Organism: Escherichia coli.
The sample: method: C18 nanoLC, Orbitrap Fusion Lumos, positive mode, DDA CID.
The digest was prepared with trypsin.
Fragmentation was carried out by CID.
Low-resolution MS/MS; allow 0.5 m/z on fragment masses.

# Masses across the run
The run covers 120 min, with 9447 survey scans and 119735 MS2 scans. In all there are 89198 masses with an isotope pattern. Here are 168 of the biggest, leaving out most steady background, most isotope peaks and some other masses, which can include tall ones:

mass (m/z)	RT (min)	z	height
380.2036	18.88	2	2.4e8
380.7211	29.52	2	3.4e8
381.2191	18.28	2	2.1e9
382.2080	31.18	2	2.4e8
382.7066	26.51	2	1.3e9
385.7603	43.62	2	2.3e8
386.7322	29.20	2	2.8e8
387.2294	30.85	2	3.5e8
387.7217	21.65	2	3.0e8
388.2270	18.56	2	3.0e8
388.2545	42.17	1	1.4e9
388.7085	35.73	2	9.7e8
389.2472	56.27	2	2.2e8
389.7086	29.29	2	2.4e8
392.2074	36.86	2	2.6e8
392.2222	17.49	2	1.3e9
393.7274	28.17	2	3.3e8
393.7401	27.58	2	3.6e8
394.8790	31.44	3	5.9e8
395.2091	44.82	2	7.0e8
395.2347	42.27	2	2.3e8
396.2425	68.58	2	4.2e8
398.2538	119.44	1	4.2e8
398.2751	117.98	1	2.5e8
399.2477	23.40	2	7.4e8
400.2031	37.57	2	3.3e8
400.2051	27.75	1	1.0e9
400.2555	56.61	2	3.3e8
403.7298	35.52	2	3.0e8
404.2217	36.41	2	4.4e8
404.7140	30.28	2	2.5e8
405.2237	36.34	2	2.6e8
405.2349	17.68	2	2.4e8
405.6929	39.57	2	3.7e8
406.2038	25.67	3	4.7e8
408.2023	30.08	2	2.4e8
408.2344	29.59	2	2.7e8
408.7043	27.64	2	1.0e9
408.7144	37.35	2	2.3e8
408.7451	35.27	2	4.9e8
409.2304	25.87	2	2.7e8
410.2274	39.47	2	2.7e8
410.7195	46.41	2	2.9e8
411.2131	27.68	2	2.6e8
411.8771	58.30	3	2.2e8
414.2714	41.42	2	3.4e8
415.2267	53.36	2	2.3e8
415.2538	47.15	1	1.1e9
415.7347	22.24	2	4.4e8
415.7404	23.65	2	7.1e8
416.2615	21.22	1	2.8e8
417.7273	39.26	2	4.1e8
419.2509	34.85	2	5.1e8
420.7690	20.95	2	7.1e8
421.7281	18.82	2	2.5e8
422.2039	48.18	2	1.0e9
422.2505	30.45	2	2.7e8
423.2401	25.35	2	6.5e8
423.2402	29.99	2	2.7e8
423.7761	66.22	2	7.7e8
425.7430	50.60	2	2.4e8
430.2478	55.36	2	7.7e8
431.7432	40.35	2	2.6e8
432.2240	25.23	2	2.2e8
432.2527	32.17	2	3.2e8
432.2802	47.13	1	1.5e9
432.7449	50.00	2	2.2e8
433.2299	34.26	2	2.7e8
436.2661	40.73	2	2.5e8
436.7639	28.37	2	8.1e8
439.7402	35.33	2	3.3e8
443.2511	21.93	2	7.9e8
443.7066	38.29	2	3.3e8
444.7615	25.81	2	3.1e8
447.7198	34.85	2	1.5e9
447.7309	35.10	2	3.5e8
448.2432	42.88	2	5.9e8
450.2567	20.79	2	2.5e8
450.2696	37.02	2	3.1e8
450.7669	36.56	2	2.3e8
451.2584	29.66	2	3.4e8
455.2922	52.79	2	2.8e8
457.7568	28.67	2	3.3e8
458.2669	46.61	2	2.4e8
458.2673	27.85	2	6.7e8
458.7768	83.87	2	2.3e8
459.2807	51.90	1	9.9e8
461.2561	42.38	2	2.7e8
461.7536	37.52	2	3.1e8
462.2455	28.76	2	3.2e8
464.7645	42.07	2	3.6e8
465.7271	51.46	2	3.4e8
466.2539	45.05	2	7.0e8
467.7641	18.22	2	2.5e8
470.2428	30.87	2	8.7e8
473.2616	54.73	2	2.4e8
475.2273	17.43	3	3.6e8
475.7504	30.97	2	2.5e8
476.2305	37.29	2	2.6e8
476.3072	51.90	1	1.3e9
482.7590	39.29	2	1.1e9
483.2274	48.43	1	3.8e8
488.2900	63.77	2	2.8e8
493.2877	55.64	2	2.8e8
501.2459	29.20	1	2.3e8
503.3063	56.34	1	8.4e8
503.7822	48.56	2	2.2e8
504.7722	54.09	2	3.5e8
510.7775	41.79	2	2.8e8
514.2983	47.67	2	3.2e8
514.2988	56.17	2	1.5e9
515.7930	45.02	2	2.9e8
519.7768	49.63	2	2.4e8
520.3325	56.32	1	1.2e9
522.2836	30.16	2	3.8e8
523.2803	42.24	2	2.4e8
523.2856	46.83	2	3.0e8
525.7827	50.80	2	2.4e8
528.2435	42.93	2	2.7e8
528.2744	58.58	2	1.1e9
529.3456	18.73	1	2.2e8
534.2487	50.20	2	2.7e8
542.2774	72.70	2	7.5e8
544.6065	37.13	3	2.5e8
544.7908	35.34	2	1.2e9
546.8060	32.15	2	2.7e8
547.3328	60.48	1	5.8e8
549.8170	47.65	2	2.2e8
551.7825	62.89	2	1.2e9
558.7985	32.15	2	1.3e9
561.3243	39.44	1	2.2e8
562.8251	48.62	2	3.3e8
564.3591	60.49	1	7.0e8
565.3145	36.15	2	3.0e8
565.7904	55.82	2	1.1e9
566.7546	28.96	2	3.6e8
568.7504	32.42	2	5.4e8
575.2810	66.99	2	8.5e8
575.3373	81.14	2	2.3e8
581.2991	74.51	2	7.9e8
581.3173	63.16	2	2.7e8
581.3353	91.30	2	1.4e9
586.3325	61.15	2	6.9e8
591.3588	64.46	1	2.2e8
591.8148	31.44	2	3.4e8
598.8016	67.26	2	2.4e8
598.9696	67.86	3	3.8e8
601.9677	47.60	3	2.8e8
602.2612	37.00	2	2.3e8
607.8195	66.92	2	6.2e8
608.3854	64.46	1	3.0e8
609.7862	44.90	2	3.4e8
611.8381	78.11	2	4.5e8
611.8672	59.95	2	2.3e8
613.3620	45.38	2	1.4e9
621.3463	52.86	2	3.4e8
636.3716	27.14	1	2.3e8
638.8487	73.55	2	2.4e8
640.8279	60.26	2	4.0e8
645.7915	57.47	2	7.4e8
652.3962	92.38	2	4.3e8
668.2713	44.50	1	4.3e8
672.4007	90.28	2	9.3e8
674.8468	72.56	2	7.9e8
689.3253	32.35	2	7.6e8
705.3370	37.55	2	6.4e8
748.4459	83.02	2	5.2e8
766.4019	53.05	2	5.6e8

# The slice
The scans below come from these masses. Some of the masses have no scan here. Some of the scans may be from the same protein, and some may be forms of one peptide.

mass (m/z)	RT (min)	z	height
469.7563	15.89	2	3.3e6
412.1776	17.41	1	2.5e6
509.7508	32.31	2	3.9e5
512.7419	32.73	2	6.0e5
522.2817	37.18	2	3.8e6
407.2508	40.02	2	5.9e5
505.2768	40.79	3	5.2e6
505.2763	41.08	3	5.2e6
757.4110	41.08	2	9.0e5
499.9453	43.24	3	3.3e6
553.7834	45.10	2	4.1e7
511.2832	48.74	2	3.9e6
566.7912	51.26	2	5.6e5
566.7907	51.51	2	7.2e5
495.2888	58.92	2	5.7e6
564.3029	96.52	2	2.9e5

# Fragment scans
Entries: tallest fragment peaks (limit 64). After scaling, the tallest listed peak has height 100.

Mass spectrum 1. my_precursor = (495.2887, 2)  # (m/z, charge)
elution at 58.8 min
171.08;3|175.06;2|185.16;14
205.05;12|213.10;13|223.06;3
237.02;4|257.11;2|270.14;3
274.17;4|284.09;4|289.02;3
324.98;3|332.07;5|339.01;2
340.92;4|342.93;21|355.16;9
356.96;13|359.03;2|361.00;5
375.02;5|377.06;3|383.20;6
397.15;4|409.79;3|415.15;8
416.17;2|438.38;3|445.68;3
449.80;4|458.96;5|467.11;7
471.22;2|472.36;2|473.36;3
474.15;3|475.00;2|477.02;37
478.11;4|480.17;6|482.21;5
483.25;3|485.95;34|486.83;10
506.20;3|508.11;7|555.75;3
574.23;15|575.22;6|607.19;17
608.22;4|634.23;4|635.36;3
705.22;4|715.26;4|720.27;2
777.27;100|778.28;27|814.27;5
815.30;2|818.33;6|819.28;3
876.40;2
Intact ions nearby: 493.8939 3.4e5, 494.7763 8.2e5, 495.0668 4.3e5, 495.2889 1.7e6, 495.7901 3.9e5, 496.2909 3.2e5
Fragment annotation: 377.06: y3 +TEK | 508.11: y4 +M | 607.19: y5 +V | 720.27: y6 +L | 777.27: y7 +G | 876.40: y8 +V | 213.10: b2 +LV | 270.14: b3 +G | 383.20: b4 +L | 482.21: b5 +V | 185.16: a2 | 355.16: a4 | 485.95: precursor-H2O++ | 608.22: y5 isotope | 778.28: y7 isotope
Putative peptide: LVGLVMTEK, probability 99%

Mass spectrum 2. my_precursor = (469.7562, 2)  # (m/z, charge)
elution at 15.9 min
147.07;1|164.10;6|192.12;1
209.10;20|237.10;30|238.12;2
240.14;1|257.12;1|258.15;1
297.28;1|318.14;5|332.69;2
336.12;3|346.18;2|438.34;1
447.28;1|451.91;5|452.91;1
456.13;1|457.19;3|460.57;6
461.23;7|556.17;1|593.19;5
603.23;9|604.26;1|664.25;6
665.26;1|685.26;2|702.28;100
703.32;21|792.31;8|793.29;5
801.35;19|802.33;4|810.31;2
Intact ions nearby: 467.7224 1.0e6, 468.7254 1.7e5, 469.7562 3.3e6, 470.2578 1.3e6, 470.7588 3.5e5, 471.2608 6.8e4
Fragment annotation: 147.07: y1 +K | 346.18: y3 +AQ | 603.23: y5 +EQ | 702.28: y6 +V | 801.35: y7 +V | 237.10: b2 +HV | 336.12: b3 +V | 593.19: b5 +EQ | 664.25: b6 +A | 792.31: b7 +Q | 457.19: y4-NH3 | 318.14: b3-H2O | 209.10: a2 | 604.26: y5 isotope | 665.26: b6 isotope | 703.32: y6 isotope | 793.29: b7 isotope | 802.33: y7 isotope
Putative peptide: HVVEQAQK, probability 99%

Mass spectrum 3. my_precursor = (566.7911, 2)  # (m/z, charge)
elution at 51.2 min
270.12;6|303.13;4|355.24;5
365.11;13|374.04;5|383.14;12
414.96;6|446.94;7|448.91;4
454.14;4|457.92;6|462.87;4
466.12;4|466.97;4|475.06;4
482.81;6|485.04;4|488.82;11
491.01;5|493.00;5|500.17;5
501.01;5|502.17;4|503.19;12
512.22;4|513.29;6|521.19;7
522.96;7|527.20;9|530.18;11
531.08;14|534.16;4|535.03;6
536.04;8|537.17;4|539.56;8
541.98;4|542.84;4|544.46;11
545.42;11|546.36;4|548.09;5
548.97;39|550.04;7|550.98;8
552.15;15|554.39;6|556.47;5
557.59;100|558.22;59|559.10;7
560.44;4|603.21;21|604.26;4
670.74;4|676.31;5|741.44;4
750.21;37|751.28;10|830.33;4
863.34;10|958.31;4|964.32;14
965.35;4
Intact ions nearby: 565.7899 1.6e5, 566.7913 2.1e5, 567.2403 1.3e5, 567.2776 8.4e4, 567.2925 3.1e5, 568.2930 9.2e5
Fragment annotation: 303.13: y2 +QR | 374.04: y3 +A | 603.21: y5 +ND | 750.21: y6 +F | 863.34: y7 +L | 964.32: y8 +T | 270.12: b3 +[Delta:H(2)C(2)]-AAT | 383.14: b4 +L | 530.18: b5 +F | 830.33: b8 +NDA | 958.31: b9 +Q | 365.11: b4-H2O | 512.22: b5-H2O | 557.59: precursor-H2O++ | 604.26: y5 isotope | 751.28: y6 isotope | 965.35: y8 isotope
Putative peptide: [Delta:H(2)C(2)]-AATLFNDAQR, probability 75%

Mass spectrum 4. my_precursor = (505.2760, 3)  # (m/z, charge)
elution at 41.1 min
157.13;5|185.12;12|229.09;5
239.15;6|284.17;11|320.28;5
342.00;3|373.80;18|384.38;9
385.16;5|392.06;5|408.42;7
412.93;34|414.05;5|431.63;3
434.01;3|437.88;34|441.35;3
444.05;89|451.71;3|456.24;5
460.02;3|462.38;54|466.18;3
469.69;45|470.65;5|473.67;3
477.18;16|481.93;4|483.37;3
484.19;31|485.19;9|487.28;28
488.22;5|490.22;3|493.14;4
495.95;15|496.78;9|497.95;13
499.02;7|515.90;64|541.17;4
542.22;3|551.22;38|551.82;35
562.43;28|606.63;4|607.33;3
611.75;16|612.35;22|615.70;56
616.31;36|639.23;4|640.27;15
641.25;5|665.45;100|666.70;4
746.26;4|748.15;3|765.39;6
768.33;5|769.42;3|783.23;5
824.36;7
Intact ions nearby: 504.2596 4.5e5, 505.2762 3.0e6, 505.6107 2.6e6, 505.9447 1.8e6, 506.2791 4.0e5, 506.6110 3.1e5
Fragment annotation: 746.26: y7 | 373.80: y7++ | 437.88: y8++ +K | 487.28: y9++ +V | 515.90: y10++ +G | 551.22: y11++ +A | 615.70: y12++ +E | 665.45: y13++ +V | 444.05: y13+++ | 185.12: b2 +AL | 284.17: b3 +V | 484.19: b5 +EA | 640.27: b7 +GV | 768.33: b8 +K | 441.35: b9++ +P[Oxidation] | 229.09: y2-NH3 | 466.18: b5-H2O | 485.19: b5 isotope | 641.25: b7 isotope | 769.42: b8 isotope
Putative peptide: ALVEAGVKP[Oxidation]C[Carbamidomethyl]GLGAR, probability 90%

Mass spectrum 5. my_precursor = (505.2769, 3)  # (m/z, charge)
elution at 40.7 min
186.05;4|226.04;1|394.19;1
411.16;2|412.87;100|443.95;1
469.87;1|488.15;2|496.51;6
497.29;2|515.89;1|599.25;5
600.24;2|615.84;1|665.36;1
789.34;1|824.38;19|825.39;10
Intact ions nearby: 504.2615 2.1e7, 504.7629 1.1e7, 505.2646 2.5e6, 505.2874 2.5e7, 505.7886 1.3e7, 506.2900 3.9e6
Fragment annotation: 412.87: b4
Putative peptide: ALVEAGVKP[Oxidation]C[Carbamidomethyl]GLGAR, probability 35%

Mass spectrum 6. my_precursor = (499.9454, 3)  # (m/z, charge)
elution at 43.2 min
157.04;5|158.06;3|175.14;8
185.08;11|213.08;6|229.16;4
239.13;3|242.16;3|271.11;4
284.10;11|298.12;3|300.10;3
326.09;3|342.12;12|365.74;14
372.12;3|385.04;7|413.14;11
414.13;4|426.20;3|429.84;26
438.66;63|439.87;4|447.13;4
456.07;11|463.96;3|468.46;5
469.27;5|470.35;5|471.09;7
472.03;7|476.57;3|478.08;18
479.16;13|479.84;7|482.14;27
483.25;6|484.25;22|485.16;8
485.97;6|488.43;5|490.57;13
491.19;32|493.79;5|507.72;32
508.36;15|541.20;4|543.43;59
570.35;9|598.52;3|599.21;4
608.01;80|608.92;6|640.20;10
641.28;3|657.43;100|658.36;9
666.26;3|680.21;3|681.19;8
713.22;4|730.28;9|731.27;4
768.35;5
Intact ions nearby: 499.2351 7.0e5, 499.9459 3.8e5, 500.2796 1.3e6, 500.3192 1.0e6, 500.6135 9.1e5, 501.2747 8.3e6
Compared with scan 4, the neutral mass is about 15.99 Da lighter. Shared peaks include that scan's b2, b3, b5, b7 and b8. Shifted by that mass, divided by the ion's charge: that scan's y7 to 730.28, y7++ to 365.74, y8++ to 429.84, y10++ to 507.72, y11++ to 543.43.
Fragment annotation: 175.14: y1 +R | 730.28: y7 | 365.74: y7++ | 429.84: y8++ +K | 507.72: y10++ +GV | 543.43: y11++ +A | 608.01: y12++ +E | 657.43: y13++ +V | 438.66: y13+++ | 185.08: b2 +AL | 284.10: b3 +V | 413.14: b4 +E | 484.25: b5 +A | 541.20: b6 +G | 640.20: b7 +V | 768.35: b8 +K | 414.13: b4 isotope | 485.16: b5 isotope | 641.28: b7 isotope | 731.27: y7 isotope
Putative peptide: ALVEAGVKPC[Carbamidomethyl]GLGAR, probability 99%

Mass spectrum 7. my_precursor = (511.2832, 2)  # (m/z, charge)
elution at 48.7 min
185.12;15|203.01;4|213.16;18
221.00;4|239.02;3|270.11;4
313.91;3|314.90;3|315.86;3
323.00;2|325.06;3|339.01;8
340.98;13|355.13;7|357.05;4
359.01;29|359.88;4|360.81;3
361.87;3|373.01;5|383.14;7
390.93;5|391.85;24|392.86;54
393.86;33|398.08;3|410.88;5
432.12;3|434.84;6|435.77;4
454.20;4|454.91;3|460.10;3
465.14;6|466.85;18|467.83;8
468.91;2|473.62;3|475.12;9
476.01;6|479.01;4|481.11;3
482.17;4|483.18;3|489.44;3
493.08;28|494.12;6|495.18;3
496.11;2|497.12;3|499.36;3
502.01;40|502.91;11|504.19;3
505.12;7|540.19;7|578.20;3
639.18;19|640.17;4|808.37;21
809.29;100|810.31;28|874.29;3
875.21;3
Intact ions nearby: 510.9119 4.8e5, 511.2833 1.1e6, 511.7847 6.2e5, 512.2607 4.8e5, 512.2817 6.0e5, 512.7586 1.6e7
Against scan 1, this peptide measures about 31.99 Da heavier. Recurring here: that scan's b2, b3, b4 and b5. Moved by the same mass: scan 1's y4 to 540.19, y5 to 639.18, y7 to 809.29.
Fragment annotation: 540.19: y4 | 639.18: y5 +V | 809.29: y7 +GL | 213.16: b2 +LV | 270.11: b3 +G | 383.14: b4 +L | 482.17: b5 +V | 359.01: y3-H2O | 185.12: a2 | 454.20: a5 | 502.01: precursor-H2O++ | 359.88: y3-H2O isotope | 640.17: y5 isotope | 810.31: y7 isotope
Putative peptide: LVGLVM[Dioxidation]TEK, probability 90%

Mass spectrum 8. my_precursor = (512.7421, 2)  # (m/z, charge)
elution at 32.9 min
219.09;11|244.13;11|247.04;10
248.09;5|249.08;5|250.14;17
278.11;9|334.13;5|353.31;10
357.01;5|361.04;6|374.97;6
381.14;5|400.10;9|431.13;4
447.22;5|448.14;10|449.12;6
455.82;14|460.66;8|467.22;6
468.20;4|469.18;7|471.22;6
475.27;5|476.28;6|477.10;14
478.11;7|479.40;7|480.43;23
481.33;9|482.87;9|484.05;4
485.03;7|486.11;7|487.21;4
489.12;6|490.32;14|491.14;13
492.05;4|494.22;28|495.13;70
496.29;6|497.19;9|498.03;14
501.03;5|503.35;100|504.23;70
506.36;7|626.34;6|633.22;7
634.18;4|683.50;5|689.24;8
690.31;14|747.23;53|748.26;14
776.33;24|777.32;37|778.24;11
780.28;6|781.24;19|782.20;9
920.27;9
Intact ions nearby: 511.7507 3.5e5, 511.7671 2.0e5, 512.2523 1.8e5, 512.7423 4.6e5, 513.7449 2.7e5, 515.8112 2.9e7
Fragment annotation: 244.13: y2 +PK | 633.22: y5 +EM[Oxidation]L | 747.23: y6 +N | 455.82: y7++ +Y | 278.11: b2 +NY | 781.24: b6 | 250.14: a2 | 503.35: precursor-H2O++ | 748.26: y6 isotope | 782.20: b6 isotope
Putative peptide: NYNEM[Oxidation]LPK, probability 99%

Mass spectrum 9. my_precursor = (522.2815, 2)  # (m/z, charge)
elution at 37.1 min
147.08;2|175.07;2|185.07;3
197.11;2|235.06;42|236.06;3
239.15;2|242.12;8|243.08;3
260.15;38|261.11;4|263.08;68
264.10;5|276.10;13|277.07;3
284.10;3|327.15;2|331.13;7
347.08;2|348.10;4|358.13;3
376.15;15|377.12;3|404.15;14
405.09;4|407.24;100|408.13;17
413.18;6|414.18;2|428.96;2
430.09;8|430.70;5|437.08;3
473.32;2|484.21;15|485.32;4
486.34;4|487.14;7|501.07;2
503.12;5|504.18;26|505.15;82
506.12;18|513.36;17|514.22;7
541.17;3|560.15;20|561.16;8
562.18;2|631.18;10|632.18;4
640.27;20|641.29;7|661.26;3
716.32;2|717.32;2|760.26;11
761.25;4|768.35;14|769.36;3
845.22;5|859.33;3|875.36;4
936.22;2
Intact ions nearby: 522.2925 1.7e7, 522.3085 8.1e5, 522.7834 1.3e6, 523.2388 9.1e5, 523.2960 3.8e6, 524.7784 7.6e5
Compared with scan 6, the neutral mass is about 454.27 Da lighter. Shared peaks include that scan's b2, b3, b4, b5, b6, b7 and b8. Shifted by that mass, divided by the ion's charge: that scan's y7 to 276.10 (y2 here), y13++ to 430.09 (y8++ here).
Fragment annotation: 276.10: y2 +PC[Carbamidomethyl] | 404.15: y3 +K | 503.12: y4 +V | 560.15: y5 +G | 631.18: y6 +A | 760.26: y7 +E | 859.33: y8 +V | 430.09: y8++ | 185.07: b2 +AL | 284.10: b3 +V | 413.18: b4 +E | 484.21: b5 +A | 541.17: b6 +G | 640.27: b7 +V | 768.35: b8 +K | 513.36: precursor-H2O++ | 405.09: y3 isotope | 414.18: b4 isotope | 485.32: b5 isotope | 561.16: y5 isotope | 632.18: y6 isotope | 641.29: b7 isotope | 761.25: y7 isotope | 769.36: b8 isotope
Putative peptide: ALVEAGVKPC[Carbamidomethyl], probability 99%

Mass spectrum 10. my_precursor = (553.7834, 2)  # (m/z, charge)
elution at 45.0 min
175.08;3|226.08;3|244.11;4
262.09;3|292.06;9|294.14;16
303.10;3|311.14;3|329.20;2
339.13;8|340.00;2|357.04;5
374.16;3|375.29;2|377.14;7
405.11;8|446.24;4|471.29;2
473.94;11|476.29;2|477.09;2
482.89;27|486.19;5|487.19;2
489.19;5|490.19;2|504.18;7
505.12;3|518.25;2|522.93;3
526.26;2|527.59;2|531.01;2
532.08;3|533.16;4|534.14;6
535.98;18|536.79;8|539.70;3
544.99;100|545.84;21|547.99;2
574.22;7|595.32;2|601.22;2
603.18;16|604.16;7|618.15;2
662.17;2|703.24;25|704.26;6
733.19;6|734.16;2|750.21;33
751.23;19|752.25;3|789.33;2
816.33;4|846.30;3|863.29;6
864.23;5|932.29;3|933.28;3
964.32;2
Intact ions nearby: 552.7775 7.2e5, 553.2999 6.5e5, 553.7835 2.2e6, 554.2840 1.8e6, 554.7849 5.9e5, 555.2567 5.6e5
Fragment annotation: 175.08: y1 +R | 303.10: y2 +Q | 374.16: y3 +A | 489.19: y4 +D | 603.18: y5 +N | 750.21: y6 +F | 863.29: y7 +L | 964.32: y8 +T | 482.89: y8++ | 244.11: b3 +AAT | 504.18: b5 +LF | 618.15: b6 +N | 932.29: b9 +DAQ | 846.30: y7-NH3 | 226.08: b3-H2O | 339.13: b4-H2O | 486.19: b5-H2O | 601.22: b6-NH3 | 329.20: a4 | 544.99: precursor-H2O++ | 487.19: b5-H2O isotope | 490.19: y4 isotope | 505.12: b5 isotope | 604.16: y5 isotope | 751.23: y6 isotope
Putative peptide: AATLFNDAQR, probability 99%

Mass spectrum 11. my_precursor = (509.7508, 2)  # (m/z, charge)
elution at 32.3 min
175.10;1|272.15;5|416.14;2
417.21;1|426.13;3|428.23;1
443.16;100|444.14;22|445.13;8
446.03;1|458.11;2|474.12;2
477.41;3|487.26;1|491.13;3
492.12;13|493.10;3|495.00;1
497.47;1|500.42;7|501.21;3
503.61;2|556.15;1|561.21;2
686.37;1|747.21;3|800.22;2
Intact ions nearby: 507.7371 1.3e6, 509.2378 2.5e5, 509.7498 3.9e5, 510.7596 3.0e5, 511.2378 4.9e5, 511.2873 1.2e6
Fragment annotation: 175.10: y1 +R | 272.15: y2 +P | 800.22: y7 | 747.21: b7
Putative peptide: FADEQGVPR, probability 90%

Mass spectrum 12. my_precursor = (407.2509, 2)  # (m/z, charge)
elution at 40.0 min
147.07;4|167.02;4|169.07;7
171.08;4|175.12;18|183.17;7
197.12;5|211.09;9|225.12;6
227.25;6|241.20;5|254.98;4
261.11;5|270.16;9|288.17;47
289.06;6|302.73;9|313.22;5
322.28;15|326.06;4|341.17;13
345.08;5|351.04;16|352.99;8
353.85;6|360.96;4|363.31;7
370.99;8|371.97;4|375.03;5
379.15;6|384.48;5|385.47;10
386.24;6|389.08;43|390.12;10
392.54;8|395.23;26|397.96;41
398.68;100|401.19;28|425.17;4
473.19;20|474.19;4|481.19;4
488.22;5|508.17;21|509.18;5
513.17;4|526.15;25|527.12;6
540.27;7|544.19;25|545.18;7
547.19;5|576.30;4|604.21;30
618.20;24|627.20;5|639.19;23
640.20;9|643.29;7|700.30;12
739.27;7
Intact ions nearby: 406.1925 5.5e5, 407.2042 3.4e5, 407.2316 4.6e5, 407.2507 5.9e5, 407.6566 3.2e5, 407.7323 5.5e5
Fragment annotation: 175.12: y1 +R | 473.19: y4 +GLQ | 544.19: y5 +A | 643.29: y6 +V | 322.28: y6++ | 700.30: y7 +G | 171.08: b2 +IG | 270.16: b3 +V | 341.17: b4 +A | 639.19: b7 +GLQ | 474.19: y4 isotope | 545.18: y5 isotope | 640.20: b7 isotope
Putative peptide: IGVAGLQR, probability 99%

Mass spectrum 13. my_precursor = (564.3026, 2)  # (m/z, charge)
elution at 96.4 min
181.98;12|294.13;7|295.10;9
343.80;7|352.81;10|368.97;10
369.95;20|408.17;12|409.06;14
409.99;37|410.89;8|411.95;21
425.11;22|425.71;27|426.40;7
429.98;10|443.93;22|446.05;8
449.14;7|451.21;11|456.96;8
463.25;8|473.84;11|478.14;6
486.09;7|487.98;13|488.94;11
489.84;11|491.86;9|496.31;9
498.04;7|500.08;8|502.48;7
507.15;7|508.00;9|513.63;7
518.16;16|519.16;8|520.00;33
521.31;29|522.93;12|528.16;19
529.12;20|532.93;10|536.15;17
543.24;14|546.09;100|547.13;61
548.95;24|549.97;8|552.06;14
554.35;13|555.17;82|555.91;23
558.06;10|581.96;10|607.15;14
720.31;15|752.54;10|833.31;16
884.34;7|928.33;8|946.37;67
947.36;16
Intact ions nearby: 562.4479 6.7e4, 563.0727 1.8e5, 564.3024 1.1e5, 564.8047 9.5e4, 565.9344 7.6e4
Fragment annotation: 181.98: y1 +Y | 295.10: y2 +L | 408.17: y3 +L | 521.31: y4 +I | 463.25: b4 | 520.00: b5 +G | 607.15: b6 +S | 720.31: b7 +I | 833.31: b8 +L | 946.37: b9 +L | 446.05: b4-NH3 | 928.33: b9-H2O | 555.17: precursor-H2O++ | 947.36: b9 isotope
Putative peptide: VFESGSILLY, probability 99%

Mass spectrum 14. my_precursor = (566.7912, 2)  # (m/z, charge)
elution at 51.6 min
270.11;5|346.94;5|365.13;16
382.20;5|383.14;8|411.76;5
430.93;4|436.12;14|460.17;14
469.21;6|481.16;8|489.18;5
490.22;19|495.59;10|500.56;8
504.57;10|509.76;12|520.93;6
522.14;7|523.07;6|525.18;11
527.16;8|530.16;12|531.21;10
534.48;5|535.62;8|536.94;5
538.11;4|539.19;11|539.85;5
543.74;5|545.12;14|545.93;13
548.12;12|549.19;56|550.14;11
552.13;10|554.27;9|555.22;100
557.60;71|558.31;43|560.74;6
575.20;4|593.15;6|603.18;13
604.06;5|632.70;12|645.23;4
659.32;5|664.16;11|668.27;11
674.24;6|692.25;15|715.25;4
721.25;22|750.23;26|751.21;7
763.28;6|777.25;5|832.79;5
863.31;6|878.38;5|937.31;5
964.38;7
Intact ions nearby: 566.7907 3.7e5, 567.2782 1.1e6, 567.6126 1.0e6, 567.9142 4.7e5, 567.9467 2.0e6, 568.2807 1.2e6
Against scan 10, the neutral mass is about 26.02 Da heavier. The peaks in common include that scan's y4, y5, y6, y7 and y8. Shifted by that mass: that scan's b3 to 270.11, b5 to 530.16.
Fragment annotation: 489.18: y4 | 603.18: y5 +N | 750.23: y6 +F | 863.31: y7 +L | 964.38: y8 +T | 270.11: b3 +[Delta:H(2)C(2)]-AAT | 383.14: b4 +L | 530.16: b5 +F | 365.13: b4-H2O | 557.60: precursor-H2O++ | 604.06: y5 isotope | 751.21: y6 isotope
Putative peptide: [Delta:H(2)C(2)]-AATLFNDAQR, probability 70%

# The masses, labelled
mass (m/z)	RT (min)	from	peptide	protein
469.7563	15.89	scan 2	HVVEQAQK	tyrR
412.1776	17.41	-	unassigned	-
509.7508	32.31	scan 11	FADEQGVPR	tyrR
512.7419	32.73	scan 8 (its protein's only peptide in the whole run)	NYNEM[Oxidation]LPK	ymfE (rests on one peptide)
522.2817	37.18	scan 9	ALVEAGVKPC[Carbamidomethyl]	gcvT
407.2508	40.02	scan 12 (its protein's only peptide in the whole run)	IGVAGLQR	yhfU (rests on one peptide)
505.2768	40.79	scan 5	ALVEAGVKP[Oxidation]C[Carbamidomethyl]GLGAR (only a guess)	gcvT, if the peptide is right
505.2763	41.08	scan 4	ALVEAGVKP[Oxidation]C[Carbamidomethyl]GLGAR	gcvT
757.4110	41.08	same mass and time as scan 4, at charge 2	ALVEAGVKP[Oxidation]C[Carbamidomethyl]GLGAR	gcvT
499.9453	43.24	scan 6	ALVEAGVKPC[Carbamidomethyl]GLGAR	gcvT
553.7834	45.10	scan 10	AATLFNDAQR	gcvT
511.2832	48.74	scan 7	LVGLVM[Dioxidation]TEK	gcvT
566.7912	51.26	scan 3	[Delta:H(2)C(2)]-AATLFNDAQR (uncertain)	gcvT, if the peptide is right
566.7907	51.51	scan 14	[Delta:H(2)C(2)]-AATLFNDAQR (uncertain)	gcvT, if the peptide is right
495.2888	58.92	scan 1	LVGLVMTEK	gcvT
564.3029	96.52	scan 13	VFESGSILLY	yghU

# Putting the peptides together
- Scans 1, 4, 6, 7, 9 and 10: 4 peptides of Aminomethyltransferase (gcvT, P27248). These scans cover residues 156-165, 210-224 and 281-289 of its 364 residues. Scans 3, 5 and 14 may belong here too.
- Scans 2 and 11: 2 peptides of HTH-type transcriptional regulatory protein TyrR (tyrR, P07604). These scans cover residues 215-222 and 388-396 of its 513 residues.